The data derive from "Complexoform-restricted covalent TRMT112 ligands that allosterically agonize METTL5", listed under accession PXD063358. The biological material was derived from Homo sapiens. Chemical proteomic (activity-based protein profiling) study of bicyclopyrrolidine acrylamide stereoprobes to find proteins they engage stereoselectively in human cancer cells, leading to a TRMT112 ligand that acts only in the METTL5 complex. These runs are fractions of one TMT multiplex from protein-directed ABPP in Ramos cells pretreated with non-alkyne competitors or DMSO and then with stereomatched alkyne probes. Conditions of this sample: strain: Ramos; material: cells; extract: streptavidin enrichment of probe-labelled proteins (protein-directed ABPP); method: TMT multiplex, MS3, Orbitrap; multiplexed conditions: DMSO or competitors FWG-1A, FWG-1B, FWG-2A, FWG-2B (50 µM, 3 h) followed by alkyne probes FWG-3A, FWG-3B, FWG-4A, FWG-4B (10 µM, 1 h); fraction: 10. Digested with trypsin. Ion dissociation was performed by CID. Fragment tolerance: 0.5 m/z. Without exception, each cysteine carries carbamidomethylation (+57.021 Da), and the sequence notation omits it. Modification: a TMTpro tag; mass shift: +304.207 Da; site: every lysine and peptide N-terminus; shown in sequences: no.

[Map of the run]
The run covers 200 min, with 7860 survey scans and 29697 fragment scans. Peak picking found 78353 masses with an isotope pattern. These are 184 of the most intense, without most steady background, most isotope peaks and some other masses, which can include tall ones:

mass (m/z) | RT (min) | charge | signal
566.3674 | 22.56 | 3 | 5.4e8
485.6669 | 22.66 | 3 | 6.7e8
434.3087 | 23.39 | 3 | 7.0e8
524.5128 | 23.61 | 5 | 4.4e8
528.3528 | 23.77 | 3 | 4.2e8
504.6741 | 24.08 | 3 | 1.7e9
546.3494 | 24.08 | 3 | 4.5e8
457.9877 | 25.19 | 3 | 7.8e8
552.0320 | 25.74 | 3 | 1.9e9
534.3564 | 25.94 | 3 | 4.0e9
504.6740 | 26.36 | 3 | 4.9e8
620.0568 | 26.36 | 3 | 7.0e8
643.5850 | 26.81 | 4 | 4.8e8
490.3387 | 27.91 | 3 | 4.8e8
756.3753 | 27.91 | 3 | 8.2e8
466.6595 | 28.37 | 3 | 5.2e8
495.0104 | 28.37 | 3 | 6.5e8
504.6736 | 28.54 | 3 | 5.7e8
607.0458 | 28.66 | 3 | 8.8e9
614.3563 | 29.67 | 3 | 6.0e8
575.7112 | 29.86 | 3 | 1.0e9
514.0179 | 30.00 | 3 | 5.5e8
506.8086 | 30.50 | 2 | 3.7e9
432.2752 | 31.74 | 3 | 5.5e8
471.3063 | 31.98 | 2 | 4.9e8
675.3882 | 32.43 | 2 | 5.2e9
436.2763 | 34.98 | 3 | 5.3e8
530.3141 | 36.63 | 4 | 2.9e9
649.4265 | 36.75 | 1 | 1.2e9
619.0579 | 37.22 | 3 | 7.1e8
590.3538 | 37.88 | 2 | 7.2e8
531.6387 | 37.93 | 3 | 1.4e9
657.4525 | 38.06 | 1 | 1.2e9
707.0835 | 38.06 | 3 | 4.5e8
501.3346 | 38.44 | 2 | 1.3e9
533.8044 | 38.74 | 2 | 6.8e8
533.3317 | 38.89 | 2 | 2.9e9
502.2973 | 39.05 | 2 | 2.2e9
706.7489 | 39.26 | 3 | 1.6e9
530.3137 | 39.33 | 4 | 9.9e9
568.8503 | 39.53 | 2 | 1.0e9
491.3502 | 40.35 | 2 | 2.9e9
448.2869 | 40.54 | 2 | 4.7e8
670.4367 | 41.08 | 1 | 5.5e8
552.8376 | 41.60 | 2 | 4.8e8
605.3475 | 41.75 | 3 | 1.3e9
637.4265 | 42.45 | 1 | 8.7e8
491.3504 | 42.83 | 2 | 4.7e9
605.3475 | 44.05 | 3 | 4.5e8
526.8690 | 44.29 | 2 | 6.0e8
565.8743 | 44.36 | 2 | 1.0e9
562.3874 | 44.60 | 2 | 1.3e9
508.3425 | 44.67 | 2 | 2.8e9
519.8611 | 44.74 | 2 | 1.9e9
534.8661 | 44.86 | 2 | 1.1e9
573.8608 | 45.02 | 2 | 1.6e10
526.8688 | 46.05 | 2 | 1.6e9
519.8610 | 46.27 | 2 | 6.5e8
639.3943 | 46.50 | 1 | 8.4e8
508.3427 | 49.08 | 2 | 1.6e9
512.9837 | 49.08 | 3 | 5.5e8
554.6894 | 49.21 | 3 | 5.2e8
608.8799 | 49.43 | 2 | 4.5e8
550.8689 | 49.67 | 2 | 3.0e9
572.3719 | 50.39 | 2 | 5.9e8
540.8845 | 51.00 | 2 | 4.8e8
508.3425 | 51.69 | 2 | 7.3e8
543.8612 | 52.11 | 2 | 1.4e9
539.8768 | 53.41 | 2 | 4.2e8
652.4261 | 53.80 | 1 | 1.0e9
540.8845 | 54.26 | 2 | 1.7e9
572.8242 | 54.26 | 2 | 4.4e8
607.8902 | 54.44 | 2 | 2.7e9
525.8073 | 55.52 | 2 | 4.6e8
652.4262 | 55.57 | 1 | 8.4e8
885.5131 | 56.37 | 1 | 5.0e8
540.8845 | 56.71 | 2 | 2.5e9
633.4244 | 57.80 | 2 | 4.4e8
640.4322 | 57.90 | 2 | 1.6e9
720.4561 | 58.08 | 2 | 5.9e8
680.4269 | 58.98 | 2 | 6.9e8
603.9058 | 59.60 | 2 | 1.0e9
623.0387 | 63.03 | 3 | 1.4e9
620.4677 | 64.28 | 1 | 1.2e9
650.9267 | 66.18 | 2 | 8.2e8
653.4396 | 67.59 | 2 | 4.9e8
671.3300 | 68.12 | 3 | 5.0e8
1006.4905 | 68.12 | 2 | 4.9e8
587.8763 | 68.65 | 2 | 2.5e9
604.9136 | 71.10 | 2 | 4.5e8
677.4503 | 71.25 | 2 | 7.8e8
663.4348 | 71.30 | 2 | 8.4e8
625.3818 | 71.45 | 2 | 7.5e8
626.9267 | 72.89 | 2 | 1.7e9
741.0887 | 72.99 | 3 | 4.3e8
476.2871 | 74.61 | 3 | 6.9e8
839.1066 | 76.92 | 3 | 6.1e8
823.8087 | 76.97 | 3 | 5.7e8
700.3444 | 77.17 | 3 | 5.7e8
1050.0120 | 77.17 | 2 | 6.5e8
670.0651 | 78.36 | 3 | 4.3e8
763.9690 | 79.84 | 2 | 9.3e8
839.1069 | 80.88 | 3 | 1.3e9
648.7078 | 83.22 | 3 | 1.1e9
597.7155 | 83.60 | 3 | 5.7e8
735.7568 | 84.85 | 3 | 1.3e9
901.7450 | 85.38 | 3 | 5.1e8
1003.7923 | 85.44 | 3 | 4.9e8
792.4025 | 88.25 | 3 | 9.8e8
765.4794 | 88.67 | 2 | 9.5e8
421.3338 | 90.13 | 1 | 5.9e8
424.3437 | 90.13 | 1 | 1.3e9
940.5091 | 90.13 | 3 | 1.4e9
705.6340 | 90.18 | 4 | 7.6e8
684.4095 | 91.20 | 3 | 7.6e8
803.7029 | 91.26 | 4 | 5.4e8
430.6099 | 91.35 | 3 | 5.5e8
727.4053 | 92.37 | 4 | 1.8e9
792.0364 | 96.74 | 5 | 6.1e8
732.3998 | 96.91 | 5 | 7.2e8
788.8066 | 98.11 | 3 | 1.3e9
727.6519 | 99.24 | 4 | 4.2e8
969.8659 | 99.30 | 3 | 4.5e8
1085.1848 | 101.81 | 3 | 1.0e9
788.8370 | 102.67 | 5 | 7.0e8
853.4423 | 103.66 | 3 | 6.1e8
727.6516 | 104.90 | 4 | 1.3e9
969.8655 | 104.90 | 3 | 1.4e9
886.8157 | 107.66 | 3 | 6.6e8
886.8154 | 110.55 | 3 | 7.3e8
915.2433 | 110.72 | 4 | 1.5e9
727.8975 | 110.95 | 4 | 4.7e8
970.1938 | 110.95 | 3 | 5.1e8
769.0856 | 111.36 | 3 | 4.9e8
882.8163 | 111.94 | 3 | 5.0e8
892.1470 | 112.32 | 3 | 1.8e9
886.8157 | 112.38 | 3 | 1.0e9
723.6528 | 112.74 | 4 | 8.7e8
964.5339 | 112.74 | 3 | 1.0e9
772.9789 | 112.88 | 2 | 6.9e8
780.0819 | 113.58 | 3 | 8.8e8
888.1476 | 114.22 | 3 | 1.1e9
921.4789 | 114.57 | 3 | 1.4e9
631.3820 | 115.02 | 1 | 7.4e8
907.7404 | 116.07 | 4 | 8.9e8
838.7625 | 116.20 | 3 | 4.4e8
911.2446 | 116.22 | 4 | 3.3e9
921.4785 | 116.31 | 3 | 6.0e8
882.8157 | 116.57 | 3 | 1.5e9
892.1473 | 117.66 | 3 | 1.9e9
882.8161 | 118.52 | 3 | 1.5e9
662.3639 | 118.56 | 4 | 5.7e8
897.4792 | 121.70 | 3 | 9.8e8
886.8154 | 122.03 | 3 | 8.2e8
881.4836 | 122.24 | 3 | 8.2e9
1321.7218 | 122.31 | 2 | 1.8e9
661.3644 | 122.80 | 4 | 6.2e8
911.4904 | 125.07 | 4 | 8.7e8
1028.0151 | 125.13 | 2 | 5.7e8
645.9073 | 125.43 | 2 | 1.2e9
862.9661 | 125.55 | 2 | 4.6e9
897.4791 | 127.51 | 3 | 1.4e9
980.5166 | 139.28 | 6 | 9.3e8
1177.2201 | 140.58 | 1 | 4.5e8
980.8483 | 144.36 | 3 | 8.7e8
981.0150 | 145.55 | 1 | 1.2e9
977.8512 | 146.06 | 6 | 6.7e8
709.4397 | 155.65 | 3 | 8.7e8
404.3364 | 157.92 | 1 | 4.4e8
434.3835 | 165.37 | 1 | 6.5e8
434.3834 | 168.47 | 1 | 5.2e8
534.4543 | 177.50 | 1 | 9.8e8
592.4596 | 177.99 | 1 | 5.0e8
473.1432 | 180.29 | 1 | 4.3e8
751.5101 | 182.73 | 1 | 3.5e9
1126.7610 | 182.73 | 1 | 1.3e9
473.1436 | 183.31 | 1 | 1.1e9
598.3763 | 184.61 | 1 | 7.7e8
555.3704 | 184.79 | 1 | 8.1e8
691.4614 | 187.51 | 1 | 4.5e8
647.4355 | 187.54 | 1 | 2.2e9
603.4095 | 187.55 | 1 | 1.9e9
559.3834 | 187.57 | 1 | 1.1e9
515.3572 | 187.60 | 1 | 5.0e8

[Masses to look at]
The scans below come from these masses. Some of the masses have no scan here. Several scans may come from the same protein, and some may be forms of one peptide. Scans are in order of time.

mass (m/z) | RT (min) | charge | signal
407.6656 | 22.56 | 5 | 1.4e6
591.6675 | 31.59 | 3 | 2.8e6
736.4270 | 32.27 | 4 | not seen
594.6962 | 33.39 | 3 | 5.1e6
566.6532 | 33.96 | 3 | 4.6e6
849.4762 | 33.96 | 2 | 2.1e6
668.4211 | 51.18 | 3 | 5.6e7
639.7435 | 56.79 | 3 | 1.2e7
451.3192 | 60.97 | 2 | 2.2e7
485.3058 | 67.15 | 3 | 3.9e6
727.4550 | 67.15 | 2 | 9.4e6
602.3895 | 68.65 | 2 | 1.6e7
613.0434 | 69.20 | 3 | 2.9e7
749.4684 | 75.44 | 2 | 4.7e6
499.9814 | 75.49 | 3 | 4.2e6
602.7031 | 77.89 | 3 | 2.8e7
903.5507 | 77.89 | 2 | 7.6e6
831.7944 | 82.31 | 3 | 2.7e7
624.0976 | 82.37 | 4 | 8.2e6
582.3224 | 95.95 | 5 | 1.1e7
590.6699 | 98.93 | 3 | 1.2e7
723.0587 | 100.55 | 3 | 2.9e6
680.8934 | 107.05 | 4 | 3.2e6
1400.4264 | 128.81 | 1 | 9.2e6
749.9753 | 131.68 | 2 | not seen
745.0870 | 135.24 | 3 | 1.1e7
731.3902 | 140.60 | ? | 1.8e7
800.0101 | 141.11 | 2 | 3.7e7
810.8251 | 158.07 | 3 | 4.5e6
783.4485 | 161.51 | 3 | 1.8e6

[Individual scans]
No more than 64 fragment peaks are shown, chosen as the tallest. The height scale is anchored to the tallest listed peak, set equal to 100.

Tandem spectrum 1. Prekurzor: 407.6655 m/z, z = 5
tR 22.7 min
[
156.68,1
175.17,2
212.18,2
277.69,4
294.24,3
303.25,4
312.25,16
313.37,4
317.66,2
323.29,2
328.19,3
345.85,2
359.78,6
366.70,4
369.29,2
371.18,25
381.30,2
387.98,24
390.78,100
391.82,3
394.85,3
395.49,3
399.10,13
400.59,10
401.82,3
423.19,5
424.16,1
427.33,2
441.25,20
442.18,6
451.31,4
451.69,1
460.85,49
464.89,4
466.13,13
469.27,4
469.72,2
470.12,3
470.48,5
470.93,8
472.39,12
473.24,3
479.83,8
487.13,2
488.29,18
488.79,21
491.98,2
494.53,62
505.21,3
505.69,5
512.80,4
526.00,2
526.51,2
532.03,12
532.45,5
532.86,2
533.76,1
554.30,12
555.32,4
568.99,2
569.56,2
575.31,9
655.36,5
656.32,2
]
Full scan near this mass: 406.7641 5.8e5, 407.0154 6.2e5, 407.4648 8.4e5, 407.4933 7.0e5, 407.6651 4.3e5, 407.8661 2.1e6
Peptide call: KKPLTLEHR
Posterior probability: 95%
From: Endoribonuclease ZC3H12A (ZC3H12A, Q5D1E8)
Matched peaks:
ion	m/z
y1	175.17
y4++	277.69
y2	312.25
y5++	328.19
y3	441.25
y3 M+1	442.18
b4+++	460.85
b5+++	494.53
y4	554.30
y4 M+1	555.32
b7+++	575.31
y5	655.36
y5 M+1	656.32

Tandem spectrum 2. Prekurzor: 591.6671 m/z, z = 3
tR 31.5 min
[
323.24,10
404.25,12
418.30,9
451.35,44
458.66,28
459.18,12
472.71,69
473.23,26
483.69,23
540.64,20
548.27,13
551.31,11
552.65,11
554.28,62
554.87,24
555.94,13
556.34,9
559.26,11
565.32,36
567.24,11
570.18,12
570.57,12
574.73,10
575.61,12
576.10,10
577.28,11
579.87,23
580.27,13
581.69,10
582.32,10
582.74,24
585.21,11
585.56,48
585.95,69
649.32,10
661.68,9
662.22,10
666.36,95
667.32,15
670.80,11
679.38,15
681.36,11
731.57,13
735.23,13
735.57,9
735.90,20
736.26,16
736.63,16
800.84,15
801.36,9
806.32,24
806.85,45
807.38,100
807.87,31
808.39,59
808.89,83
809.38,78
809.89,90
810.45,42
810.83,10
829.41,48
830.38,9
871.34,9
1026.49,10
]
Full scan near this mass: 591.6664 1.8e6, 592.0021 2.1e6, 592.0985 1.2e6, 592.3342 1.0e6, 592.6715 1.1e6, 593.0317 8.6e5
Peptide call: VFQQHYTNK
Posterior probability: 99%
From: Mitotic checkpoint serine/threonine-protein kinase BUB1 (BUB1, O43683)
Matched peaks:
ion	m/z
b1	404.25
y1	451.35
b5++	472.71
y5++	483.69
y2-NH3 or y6++	548.27
b2	551.31
b6++	554.28
y2	565.32
prec-H2O+++	585.95
y3-NH3	649.32
y3	666.36
y3 M+1	667.32
b3	679.38
b4	807.38
y4	829.41
y4 M+1	830.38

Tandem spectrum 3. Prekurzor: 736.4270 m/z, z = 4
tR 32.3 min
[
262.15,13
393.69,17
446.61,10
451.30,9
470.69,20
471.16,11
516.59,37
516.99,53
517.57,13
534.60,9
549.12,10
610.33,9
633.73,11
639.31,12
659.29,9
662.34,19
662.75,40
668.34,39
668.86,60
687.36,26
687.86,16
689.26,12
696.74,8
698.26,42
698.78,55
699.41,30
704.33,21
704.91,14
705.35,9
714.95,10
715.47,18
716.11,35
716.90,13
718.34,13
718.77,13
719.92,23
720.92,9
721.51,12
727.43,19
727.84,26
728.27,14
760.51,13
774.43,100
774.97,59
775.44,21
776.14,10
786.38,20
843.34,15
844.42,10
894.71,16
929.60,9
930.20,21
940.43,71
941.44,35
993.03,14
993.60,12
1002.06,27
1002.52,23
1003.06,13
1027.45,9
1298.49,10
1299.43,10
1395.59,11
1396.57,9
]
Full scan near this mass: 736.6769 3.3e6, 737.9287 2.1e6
Peptide call: KKPAPLPPSSSPGPPSQDSR
Posterior probability: 99%
From: MICAL-like protein 1 (MICALL1, Q8N3F8)
Matched peaks:
ion	m/z
y2	262.15
y7++	393.69
y9++	470.69
b11+++	668.86
y6	689.26
y14++	698.78
b13+++	719.92
b6++	774.43
y7	786.38
y8	843.34
y8 M+1	844.42
b18+++	894.71
y9	940.43
y9 M+1	941.44
b11++	1002.06
y10	1027.45
y13	1298.49
y13 M+1	1299.43
y14	1395.59
y14 M+1	1396.57

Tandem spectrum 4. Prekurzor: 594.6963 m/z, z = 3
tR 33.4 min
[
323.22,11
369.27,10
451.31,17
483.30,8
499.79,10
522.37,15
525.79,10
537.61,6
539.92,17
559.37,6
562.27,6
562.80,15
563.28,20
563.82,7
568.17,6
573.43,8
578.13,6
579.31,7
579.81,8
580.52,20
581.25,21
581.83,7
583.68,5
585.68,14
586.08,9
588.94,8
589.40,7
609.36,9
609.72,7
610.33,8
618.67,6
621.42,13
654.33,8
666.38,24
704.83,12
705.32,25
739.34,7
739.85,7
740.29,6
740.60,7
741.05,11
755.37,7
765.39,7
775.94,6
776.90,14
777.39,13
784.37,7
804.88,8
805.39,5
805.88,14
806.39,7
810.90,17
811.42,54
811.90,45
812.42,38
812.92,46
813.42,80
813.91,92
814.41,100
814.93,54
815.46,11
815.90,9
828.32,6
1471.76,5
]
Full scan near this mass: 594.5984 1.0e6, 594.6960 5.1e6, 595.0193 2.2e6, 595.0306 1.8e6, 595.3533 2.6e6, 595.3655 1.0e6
Peptide call: KCTYGIK
Posterior probability: 90%
From: Endoribonuclease ZC3H12A (ZC3H12A, Q5D1E8) (or a close relative)
Matched peaks:
ion	m/z
b1++	369.27
y1	451.31
b3++	499.79
b4++	581.25
prec-H2O+++	588.94
b5++	609.72
y3	621.42
b6++	666.38
y4	784.37

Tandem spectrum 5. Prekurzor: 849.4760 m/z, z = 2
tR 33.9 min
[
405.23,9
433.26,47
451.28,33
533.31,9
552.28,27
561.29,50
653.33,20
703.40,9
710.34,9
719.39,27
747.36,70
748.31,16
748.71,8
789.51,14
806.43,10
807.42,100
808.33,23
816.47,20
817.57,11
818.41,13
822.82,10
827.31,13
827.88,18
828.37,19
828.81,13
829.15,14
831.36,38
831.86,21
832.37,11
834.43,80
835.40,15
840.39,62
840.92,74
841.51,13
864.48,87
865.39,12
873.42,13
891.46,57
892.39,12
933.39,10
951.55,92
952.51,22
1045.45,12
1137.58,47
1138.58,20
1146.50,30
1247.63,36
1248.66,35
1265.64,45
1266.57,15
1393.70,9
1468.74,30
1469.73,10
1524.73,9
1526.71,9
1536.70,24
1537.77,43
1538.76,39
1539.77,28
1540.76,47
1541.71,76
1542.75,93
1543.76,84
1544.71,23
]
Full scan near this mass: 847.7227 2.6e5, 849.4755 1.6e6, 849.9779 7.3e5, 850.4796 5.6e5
Peptide call: QQWSGPGTTK
Posterior probability: 99%
From: ADP-ribosyl cyclase/cyclic ADP-ribose hydrolase 1 (CD38, P28907)
Matched peaks:
ion	m/z
a1	405.23
b1	433.26
y1	451.28
a2	533.31
y2	552.28
b2	561.29
y3	653.33
y4	710.34
a3	719.39
b3	747.36
b3 M+1	748.31
a4	806.43
y5	807.42
y5 M+1	808.33
b4-H2O	816.47
b4-H2O M+1	817.57
b4	834.43
b4 M+1	835.40
prec-H2O++	840.92
y6	864.48
y6 M+1	865.39
b5-H2O	873.42
b5	891.46
b5 M+1	892.39
y7	951.55
y7 M+1	952.51
b7	1045.45
y8	1137.58
y8 M+1	1138.58
b8	1146.50
b9	1247.63
b9 M+1	1248.66
y9	1265.64
y9 M+1	1266.57

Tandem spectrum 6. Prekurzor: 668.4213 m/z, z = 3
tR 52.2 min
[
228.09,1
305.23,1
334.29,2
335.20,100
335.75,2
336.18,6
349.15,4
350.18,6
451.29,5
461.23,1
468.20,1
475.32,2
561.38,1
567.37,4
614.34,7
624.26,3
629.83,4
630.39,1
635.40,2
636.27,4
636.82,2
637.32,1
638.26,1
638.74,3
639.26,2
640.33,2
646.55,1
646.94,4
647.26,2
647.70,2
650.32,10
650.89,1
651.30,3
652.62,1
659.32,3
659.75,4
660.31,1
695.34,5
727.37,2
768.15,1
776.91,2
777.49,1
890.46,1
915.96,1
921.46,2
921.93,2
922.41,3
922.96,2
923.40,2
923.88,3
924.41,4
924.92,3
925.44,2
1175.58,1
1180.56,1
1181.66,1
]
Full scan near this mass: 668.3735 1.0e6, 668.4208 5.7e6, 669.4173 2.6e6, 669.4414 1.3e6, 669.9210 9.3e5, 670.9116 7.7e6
Peptide call: not identified

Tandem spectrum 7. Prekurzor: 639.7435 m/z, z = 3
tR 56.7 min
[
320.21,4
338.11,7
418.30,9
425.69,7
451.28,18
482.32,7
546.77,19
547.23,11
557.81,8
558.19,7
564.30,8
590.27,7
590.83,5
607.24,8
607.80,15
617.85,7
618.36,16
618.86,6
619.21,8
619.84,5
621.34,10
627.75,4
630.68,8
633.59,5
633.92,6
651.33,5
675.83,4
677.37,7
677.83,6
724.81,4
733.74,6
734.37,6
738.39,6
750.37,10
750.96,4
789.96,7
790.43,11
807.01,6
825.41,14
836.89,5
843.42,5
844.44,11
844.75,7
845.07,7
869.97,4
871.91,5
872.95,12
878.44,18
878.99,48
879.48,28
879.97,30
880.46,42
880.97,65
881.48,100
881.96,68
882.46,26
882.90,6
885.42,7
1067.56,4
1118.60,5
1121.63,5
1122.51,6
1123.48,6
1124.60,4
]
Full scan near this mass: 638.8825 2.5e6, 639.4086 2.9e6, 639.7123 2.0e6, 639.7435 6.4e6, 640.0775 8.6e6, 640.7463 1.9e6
Peptide call: LKLESSSLK
Posterior probability: 90%
From: Telomere-associated protein RIF1 (RIF1, Q5UIP0)
Matched peaks:
ion	m/z
b1	418.30
y1	451.28
b4++	546.77
y2	564.30
y3	651.33
b7++	677.37
y4	738.39
y8++	750.37
y5	825.41
y7	1067.56

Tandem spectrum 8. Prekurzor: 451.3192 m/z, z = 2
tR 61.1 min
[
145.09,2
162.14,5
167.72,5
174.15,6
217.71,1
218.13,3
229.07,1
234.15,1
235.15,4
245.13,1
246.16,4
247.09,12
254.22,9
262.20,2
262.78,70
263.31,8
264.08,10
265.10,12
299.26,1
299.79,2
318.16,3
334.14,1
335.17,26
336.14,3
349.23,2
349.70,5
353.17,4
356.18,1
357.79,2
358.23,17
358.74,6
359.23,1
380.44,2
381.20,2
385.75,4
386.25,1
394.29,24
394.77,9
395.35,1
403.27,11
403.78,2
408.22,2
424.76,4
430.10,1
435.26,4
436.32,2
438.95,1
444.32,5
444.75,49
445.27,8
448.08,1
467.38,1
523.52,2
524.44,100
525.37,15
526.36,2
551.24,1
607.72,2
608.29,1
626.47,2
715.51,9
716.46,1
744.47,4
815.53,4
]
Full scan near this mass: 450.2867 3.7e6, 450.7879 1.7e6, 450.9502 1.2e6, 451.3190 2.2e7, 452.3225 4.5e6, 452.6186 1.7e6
Peptide call: no reliable match

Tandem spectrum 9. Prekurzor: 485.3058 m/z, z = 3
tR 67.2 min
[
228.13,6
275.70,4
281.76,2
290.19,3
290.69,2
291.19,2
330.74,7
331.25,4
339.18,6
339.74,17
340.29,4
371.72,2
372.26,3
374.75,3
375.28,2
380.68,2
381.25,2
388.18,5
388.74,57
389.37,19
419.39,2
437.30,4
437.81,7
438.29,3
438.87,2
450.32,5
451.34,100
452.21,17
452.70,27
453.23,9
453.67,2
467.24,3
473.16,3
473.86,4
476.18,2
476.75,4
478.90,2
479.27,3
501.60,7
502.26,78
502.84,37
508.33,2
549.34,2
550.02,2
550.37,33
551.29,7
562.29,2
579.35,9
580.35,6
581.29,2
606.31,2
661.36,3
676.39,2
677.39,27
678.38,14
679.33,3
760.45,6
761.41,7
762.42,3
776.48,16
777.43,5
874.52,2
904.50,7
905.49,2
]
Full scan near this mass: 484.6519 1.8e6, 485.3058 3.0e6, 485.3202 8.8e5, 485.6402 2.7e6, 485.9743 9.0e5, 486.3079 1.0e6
Peptide call: MLGAVQVK
Posterior probability: 99%
From: Syntaxin-binding protein 6 (STXBP6, Q8NFX7)
Matched peaks:
ion	m/z
b4++	339.18
b5++	388.74
y4++	389.37
y1	451.34
y1 M+1	452.21
b6++	452.70
b7++	502.26
b2	549.34
y2	550.37
y2 M+1	551.29
b3	606.31
y3-NH3	661.36
b4	677.39
b5	776.48
b6	904.50

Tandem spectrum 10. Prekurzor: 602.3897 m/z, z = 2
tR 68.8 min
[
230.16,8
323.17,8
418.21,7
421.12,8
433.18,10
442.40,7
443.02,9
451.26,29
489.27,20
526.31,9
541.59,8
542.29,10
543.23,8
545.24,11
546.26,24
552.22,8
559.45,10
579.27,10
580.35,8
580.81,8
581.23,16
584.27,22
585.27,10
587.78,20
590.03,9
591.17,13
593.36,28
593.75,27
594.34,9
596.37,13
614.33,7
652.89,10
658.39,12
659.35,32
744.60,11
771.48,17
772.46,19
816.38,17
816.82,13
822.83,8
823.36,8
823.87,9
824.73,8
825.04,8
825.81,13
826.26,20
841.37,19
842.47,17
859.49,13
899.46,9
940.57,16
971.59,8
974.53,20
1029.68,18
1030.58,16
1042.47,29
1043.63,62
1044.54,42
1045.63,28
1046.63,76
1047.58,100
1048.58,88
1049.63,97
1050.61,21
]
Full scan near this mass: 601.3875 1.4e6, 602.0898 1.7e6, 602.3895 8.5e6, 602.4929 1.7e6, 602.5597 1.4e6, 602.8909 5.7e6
Peptide call: GAILLSVAR
Posterior probability: 99%
From: General transcription and DNA repair factor IIH helicase subunit XPD (ERCC2, P18074)
Matched peaks:
ion	m/z
b2	433.18
y5	545.24
b3	546.26
prec-H2O++	593.36
y6	658.39
b4	659.35
y7	771.48
b5	772.46
y8	842.47
b6	859.49
b7-H2O	940.57
b8	1029.68

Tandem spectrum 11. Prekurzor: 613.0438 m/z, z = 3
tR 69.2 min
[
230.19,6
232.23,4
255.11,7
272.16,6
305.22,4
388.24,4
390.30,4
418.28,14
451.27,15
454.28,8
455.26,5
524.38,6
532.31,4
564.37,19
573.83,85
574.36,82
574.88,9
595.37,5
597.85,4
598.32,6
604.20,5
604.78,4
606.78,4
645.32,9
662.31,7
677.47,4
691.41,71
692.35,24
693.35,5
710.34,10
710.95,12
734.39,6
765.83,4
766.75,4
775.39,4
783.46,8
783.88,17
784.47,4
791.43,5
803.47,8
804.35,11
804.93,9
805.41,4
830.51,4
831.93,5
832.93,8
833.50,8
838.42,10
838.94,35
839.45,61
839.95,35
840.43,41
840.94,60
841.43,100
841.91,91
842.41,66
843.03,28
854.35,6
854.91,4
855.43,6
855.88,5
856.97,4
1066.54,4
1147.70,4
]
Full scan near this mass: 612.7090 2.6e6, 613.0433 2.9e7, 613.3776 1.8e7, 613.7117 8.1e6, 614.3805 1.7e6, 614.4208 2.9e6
Peptide call: LSADVKPFVPR
Posterior probability: 98%
From: Selenocysteine insertion sequence-binding protein 2 (SECISBP2, Q96T21)
Matched peaks:
ion	m/z
y2-NH3	255.11
y2	272.16
a1	390.30
b1	418.28
y6++	524.38
y7++	573.83
b4	691.41
b4 M+1	692.35
y10++	710.34
b9++	783.88
b10++	831.93

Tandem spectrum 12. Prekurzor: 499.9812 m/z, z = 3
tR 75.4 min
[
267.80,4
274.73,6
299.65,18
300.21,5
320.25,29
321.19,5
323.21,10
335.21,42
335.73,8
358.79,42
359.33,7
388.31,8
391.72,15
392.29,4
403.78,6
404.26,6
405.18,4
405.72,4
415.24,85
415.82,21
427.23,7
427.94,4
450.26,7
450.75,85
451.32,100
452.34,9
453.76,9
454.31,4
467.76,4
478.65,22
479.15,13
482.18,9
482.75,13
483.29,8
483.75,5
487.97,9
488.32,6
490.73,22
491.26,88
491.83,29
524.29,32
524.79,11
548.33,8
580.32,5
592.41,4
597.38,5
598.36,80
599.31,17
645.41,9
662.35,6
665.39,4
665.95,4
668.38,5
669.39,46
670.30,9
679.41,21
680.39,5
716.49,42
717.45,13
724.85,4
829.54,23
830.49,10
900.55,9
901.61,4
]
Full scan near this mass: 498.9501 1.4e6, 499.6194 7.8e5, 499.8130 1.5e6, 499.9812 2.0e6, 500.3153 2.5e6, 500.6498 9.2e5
Peptide call: VIQALAM(ox)K
Posterior probability: 99%
From: Leucine-rich PPR motif-containing protein, mitochondrial (LRPPRC, P42704)
Matched peaks:
ion	m/z
y2++	299.65
y3++	335.21
b4++	358.79
y4++	391.72
b1	404.26
b5++	415.24
y5++	427.23
b6++	450.75
y1	451.32
y1 M+1	452.34
y6++	491.26
b7++	524.29
y7++	548.33
y2-H2O	580.32
y2	598.36
y2 M+1	599.31
b3	645.41
y3	669.39
y3 M+1	670.30
b4	716.49
b4 M+1	717.45
b5	829.54
b5 M+1	830.49
b6	900.55
b6 M+1	901.61

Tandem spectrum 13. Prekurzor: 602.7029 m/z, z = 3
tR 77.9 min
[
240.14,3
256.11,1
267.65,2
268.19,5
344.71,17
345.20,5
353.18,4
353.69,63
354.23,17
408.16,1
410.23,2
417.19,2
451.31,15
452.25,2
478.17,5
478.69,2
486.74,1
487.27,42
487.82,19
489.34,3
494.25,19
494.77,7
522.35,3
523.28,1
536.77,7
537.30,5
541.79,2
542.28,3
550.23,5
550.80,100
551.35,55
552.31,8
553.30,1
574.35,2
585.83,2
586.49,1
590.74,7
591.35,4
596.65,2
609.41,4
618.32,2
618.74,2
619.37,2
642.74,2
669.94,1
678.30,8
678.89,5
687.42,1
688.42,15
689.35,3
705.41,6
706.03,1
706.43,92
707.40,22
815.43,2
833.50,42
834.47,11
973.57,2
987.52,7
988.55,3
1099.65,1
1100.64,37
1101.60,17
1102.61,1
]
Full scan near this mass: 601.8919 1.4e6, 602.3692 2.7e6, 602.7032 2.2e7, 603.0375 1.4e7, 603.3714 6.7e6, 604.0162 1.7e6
Peptide call: LSLSQPGLPGTK
Posterior probability: 99%
From: Interferon regulatory factor 8 (IRF8, Q02556)
Matched peaks:
ion	m/z
y4++	353.69
y1	451.31
y1 M+1	452.25
y7++	487.27
b7++	494.25
b8-H2O++	541.79
b8++	550.80
y2	552.31
y2 M+1	553.30
y3-H2O	591.35
y3	609.41
b11++	678.30
y4-H2O	688.42
b4	705.41
y4	706.43
y4 M+1	707.40
b5-H2O	815.43
b5	833.50
b5 M+1	834.47
y7	973.57
b7	987.52
b7 M+1	988.55
b8	1100.64

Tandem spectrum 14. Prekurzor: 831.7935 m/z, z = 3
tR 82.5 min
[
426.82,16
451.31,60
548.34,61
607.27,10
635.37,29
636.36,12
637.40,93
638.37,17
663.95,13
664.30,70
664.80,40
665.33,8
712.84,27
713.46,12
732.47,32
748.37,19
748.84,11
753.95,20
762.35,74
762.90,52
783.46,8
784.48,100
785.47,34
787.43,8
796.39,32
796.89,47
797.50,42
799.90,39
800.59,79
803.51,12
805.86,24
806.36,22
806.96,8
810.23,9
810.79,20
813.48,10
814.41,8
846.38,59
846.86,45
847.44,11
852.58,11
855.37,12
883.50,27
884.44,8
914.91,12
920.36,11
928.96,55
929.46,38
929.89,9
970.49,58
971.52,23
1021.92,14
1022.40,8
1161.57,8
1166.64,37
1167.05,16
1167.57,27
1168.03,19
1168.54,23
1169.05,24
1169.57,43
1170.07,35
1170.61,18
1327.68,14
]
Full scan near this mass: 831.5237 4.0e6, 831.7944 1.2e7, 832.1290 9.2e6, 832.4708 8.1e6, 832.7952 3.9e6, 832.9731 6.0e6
Peptide call: KDCSNNPVSVFWK
Posterior probability: 99%
From: ADP-ribosyl cyclase/cyclic ADP-ribose hydrolase 1 (CD38, P28907)
Matched peaks:
ion	m/z
b2++	426.82
y1	451.31
b5++	607.27
y2	637.40
y2 M+1	638.37
b6++	664.30
b7++	712.84
b8++	762.35
y3	784.48
y3 M+1	785.47
b9++	805.86
b2	852.58
b10++	855.37
y4	883.50
y4 M+1	884.44
b11++	928.96
y5	970.49
y5 M+1	971.52
b12++	1021.92
y7	1166.64
b6	1327.68

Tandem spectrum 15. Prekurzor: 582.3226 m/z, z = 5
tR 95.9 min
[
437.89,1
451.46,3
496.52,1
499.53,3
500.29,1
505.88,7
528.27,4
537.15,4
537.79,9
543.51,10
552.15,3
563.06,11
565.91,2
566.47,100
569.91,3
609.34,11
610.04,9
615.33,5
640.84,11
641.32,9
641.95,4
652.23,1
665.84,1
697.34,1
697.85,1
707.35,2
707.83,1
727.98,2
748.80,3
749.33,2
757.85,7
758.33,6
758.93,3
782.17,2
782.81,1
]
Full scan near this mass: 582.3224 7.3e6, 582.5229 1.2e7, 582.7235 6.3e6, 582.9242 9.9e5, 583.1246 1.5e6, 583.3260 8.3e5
Peptide call: unassigned

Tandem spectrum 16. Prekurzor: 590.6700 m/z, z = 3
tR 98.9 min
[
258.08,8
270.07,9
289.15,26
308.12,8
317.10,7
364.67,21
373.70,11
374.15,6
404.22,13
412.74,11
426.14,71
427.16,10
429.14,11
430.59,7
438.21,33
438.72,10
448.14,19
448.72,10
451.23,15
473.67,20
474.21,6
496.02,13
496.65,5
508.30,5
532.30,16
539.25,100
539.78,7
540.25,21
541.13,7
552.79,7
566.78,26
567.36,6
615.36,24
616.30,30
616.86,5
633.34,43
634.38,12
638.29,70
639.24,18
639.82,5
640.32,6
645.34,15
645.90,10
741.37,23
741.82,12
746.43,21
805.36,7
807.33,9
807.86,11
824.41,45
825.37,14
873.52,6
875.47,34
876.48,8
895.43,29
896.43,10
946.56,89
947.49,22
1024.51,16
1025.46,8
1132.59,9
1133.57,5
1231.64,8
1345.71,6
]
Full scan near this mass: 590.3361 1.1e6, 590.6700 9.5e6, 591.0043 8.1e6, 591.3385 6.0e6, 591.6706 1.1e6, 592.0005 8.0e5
Peptide call: VQTLEAWVIHGGR
Posterior probability: 99%
From: ADP-ribosyl cyclase/cyclic ADP-ribose hydrolase 1 (CD38, P28907)
Matched peaks:
ion	m/z
y3	289.15
b1	404.22
y7++	412.74
y4	426.14
y4 M+1	427.16
b5++	438.21
y8++	448.14
b6++	473.67
b2	532.30
y5	539.25
b7++	566.78
b3-H2O	615.36
b8++ or b3-NH3	616.30
b3	633.34
b3 M+1	634.38
y6	638.29
y6 M+1	639.24
b10++	741.37
b4	746.43
y7	824.41
y7 M+1	825.37
b5	875.47
b5 M+1	876.48
y8	895.43
y8 M+1	896.43
b6	946.56
b6 M+1	947.49
y9	1024.51
y9 M+1	1025.46
b7	1132.59
b7 M+1	1133.57
b8	1231.64

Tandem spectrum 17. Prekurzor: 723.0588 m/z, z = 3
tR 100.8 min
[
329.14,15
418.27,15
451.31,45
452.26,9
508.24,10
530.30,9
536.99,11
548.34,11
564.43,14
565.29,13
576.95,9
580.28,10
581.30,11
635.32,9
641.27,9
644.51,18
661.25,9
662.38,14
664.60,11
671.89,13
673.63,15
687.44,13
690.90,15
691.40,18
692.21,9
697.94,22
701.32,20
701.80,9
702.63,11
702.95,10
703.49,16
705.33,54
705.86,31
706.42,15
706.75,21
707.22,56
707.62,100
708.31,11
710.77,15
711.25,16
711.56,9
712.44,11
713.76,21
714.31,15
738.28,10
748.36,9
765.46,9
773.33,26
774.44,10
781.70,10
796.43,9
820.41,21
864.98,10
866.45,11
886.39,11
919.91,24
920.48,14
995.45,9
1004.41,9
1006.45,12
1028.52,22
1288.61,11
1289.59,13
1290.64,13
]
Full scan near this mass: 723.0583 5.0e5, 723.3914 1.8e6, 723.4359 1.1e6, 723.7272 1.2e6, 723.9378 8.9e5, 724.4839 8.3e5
Peptide call: LLLPGWCHLTVEDGPR
Posterior probability: 70%
Also possible: something else, probability 30%
From: Neurochondrin (NCDN, Q9UBB6), if the peptide is right
Matched peaks:
ion	m/z
y3	329.14
b1	418.27
y11-H2O+++	451.31
b8++	641.27
b3	644.51
b9++	697.94
y12++	713.76
b10++	748.36
y7	773.33
y7 M+1	774.44
y8	886.39
b13++	919.91

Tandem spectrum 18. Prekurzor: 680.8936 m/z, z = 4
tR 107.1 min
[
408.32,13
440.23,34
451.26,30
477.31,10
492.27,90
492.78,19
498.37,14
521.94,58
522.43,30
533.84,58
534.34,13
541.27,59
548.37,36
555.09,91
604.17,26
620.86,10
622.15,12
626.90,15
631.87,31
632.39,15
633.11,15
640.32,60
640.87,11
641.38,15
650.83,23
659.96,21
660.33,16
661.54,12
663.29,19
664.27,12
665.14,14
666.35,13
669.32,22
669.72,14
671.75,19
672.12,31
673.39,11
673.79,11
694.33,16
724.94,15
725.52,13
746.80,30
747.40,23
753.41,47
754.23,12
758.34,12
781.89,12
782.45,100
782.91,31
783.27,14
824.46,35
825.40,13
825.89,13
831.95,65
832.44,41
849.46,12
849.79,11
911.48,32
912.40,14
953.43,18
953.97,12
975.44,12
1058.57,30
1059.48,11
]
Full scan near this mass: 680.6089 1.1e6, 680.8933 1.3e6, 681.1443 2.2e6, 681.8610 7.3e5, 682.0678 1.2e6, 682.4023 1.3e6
Peptide call: TKDLPVTEAVFSALVTGHAR
Posterior probability: 99%
From: Leucine-rich PPR motif-containing protein, mitochondrial (LRPPRC, P42704)
Matched peaks:
ion	m/z
y4	440.23
b3++	477.31
b4++	533.84
y5	541.27
b6++	631.87
y6	640.32
y7	753.41
y7 M+1	754.23
b9++	782.45
y8	824.46
y8 M+1	825.40
b10++	831.95
y9	911.48
y9 M+1	912.40
y10	1058.57
y10 M+1	1059.48

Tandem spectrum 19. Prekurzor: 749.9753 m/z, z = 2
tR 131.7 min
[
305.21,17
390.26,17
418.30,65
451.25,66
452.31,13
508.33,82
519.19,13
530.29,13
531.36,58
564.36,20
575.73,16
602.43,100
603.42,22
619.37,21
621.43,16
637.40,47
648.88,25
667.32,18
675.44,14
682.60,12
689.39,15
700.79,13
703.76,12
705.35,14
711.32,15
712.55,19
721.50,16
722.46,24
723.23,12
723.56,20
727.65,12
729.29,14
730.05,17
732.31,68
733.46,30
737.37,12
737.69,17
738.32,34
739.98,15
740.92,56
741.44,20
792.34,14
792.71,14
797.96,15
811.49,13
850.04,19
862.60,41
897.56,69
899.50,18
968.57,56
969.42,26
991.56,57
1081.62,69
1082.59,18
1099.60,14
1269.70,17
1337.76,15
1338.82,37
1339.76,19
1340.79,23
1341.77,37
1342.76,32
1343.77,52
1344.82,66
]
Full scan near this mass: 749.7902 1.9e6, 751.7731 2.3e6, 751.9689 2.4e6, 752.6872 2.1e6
Peptide call: LLAFLEGK
Posterior probability: 99%
From: tRNA (32-2'-O)-methyltransferase regulator THADA (THADA, Q6YHU6)
Matched peaks:
ion	m/z
a1	390.26
b1	418.30
y1	451.25
y1 M+1	452.31
y2	508.33
b2	531.36
b3	602.43
b3 M+1	603.42
y3-H2O	619.37
y3	637.40
a4	721.50
prec-H2O++	740.92
b5	862.60
y5	897.56
y6	968.57
y6 M+1	969.42
b6	991.56
y7	1081.62
y7 M+1	1082.59

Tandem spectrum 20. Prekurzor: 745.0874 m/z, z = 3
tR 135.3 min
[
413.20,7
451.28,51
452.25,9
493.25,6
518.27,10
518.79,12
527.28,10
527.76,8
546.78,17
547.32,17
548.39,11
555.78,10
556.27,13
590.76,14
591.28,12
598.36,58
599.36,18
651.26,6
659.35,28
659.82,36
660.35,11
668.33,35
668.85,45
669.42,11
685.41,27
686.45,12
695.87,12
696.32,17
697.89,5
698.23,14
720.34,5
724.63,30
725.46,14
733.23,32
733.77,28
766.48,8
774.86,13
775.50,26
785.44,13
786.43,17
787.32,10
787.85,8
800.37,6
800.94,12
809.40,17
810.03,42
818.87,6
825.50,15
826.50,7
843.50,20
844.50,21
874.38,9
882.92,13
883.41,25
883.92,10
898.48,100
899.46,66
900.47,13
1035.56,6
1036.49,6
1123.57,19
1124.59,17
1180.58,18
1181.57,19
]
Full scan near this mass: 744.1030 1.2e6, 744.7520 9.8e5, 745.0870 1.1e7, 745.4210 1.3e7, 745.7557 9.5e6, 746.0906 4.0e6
Peptide call: FGFELPQGPLGTSFK
Posterior probability: 99%
From: Thioredoxin-interacting protein (TXNIP, Q9H3M7)
Matched peaks:
ion	m/z
y1	451.28
y7++	527.28
y8++	556.27
b8++	590.76
y2	598.36
y2 M+1	599.36
y10++	668.85
y3	685.41
y3 M+1	686.45
b10++	696.32
b11++	724.63
b12++	774.86
b4	785.44
y4	786.43
y4 M+1	787.32
b13-H2O++	809.40
b13++	818.87
y5-H2O	825.50
y5	843.50
b5	898.48
b5 M+1	899.46
y7-H2O	1035.56
b7	1123.57
b7 M+1	1124.59
b8	1180.58

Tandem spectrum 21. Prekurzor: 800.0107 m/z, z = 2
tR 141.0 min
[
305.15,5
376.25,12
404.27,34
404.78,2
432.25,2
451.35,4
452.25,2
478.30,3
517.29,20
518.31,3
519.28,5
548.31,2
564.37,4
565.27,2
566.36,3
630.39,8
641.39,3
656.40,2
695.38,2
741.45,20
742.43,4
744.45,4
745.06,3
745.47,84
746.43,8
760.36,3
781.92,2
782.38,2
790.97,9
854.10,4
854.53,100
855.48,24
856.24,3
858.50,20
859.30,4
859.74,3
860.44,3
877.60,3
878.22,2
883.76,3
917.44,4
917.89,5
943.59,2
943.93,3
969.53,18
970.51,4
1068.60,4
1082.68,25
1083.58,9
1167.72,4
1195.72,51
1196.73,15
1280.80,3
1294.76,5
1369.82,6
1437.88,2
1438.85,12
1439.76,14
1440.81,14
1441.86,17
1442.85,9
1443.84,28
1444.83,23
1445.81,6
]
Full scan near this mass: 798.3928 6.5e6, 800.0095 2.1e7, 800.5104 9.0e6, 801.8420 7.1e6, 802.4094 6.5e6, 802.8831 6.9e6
Peptide call: VILDLPLVIGSR
Posterior probability: 99%
From: Thioredoxin-interacting protein (TXNIP, Q9H3M7)
Matched peaks:
ion	m/z
a1	376.25
b1	404.27
y4	432.25
b2	517.29
b2 M+1	518.31
b3	630.39
y7	741.45
y7 M+1	742.43
b4	745.47
b4 M+1	746.43
prec-H2O++	790.97
y8	854.53
y8 M+1	855.48
b5	858.50
y9	969.53
y9 M+1	970.51
b7	1068.60
y10	1082.68
y10 M+1	1083.58
b8	1167.72
y11	1195.72
y11 M+1	1196.73
b9	1280.80

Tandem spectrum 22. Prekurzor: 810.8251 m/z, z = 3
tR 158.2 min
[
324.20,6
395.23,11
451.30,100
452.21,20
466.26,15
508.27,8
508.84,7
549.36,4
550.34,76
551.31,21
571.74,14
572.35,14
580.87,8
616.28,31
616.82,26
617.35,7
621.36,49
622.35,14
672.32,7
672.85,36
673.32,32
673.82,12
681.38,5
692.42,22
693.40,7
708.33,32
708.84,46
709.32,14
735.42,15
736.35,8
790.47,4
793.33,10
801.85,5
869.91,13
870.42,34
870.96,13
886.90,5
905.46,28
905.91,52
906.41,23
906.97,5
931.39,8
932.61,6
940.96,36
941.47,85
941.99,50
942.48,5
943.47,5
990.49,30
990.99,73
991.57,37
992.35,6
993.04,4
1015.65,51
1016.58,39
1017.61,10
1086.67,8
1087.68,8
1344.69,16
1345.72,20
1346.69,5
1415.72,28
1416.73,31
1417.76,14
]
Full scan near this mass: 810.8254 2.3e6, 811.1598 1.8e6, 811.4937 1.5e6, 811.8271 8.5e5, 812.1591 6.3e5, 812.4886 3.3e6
Peptide call: EMGLPVGTAAIAPIIAAVK
Posterior probability: 99%
From: Zinc phosphodiesterase ELAC protein 2 (ELAC2, Q9BQ52)
Matched peaks:
ion	m/z
y1	451.30
y1 M+1	452.21
b6++	466.26
y7++	508.27
y2	550.34
y2 M+1	551.31
b9-H2O++	571.74
b9++	580.87
b10++	616.28
y3	621.36
b11++	672.85
y4	692.42
y4 M+1	693.40
b12++	708.84
b4	735.42
b4 M+1	736.35
b15++	870.42
b16++	905.91
b6	931.39
b17++	941.47
b18++	990.99
y7	1015.65
y7 M+1	1016.58
y8	1086.67
b11	1344.69
b12	1415.72
b12 M+1	1416.73

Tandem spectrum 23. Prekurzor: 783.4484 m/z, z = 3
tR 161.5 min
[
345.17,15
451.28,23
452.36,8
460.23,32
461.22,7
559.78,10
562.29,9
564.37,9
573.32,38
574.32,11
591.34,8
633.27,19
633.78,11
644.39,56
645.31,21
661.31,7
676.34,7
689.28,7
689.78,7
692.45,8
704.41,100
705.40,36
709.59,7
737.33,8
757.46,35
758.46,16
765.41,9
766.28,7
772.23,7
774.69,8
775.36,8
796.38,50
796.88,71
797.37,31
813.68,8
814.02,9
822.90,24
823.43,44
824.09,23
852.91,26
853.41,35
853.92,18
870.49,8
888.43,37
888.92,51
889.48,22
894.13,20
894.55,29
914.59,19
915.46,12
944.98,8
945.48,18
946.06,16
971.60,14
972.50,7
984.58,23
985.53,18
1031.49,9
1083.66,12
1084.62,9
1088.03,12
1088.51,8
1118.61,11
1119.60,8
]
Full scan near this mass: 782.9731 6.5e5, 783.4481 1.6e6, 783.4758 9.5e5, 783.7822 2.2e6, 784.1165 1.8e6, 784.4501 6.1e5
Peptide call: GQTLPLGFM(ox)VNLLALDGLR
Posterior probability: 99%
From: SAC3 domain-containing protein 1 (SAC3D1, A6NKF1)
Matched peaks:
ion	m/z
y3	345.17
y4	460.23
y4 M+1	461.22
y5	573.32
b3	591.34
b9++	633.27
y6	644.39
y6 M+1	645.31
a4	676.34
y12++	689.28
b4	704.41
b4 M+1	705.40
y7	757.46
y7 M+1	758.46
y14++	774.69
b12++	796.88
y15++	823.43
b13++	853.41
y8	870.49
b14++	888.92
b6	914.59
b6 M+1	915.46
b15++	944.98
b7	971.60
b7 M+1	972.50
y9	984.58
y9 M+1	985.53
y10	1083.66
y10 M+1	1084.62
b8	1118.61
b8 M+1	1119.60

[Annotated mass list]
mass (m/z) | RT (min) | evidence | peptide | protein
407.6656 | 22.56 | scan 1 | KKPLTLEHR | ZC3H12A
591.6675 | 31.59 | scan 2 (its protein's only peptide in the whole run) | VFQQHYTNK | BUB1 (rests on one peptide)
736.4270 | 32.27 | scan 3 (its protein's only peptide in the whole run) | KKPAPLPPSSSPGPPSQDSR | MICALL1 (rests on one peptide)
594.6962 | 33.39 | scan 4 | KCTYGIK | ZC3H12A (or a close relative)
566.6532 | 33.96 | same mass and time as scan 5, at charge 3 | QQWSGPGTTK | CD38
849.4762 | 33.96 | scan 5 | QQWSGPGTTK | CD38
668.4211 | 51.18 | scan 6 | unknown | -
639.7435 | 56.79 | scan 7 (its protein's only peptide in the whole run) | LKLESSSLK | RIF1 (rests on one peptide)
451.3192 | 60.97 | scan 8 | unknown | -
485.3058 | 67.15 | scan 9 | MLGAVQVK | STXBP6
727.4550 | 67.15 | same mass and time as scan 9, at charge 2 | MLGAVQVK | STXBP6
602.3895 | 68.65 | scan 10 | GAILLSVAR | ERCC2
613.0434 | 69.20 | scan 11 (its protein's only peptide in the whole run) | LSADVKPFVPR | SECISBP2 (rests on one peptide)
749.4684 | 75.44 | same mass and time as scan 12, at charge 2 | VIQALAM(ox)K | LRPPRC
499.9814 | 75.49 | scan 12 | VIQALAM(ox)K | LRPPRC
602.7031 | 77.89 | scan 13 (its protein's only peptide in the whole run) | LSLSQPGLPGTK | IRF8 (rests on one peptide)
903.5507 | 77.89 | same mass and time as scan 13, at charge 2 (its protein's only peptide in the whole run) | LSLSQPGLPGTK | IRF8 (rests on one peptide)
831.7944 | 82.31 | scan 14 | KDCSNNPVSVFWK | CD38
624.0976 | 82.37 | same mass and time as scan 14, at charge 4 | KDCSNNPVSVFWK | CD38
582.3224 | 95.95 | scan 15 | unknown | -
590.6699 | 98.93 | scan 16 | VQTLEAWVIHGGR | CD38
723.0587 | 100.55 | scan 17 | LLLPGWCHLTVEDGPR (uncertain) | NCDN, if the peptide is right
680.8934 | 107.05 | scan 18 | TKDLPVTEAVFSALVTGHAR | LRPPRC
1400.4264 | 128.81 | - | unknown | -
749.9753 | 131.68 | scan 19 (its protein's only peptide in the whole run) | LLAFLEGK | THADA (rests on one peptide)
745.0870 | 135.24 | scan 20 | FGFELPQGPLGTSFK | TXNIP
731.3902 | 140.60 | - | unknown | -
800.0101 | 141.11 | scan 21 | VILDLPLVIGSR | TXNIP
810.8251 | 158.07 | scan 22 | EMGLPVGTAAIAPIIAAVK | ELAC2
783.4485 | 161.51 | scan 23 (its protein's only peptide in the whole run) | GQTLPLGFM(ox)VNLLALDGLR | SAC3D1 (rests on one peptide)

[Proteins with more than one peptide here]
- Scans 1 and 4: 2 peptides of Endoribonuclease ZC3H12A (ZC3H12A, Q5D1E8). These scans cover residues 294-302 and 311-317 of its 599 residues. 1 of the peptides could also come from a close relative.
- Scans 5, 14 and 16: 3 peptides of ADP-ribosyl cyclase/cyclic ADP-ribose hydrolase 1 (CD38, P28907). These scans cover residues 48-57, 178-190 and 235-247 of its 300 residues.
- Scans 12 and 18: 2 peptides of Leucine-rich PPR motif-containing protein, mitochondrial (LRPPRC, P42704). These scans cover residues 225-244 and 1145-1152 of its 1394 residues.
- Scans 20 and 21: 2 peptides of Thioredoxin-interacting protein (TXNIP, Q9H3M7). These scans cover residues 101-115 and 288-299 of its 391 residues.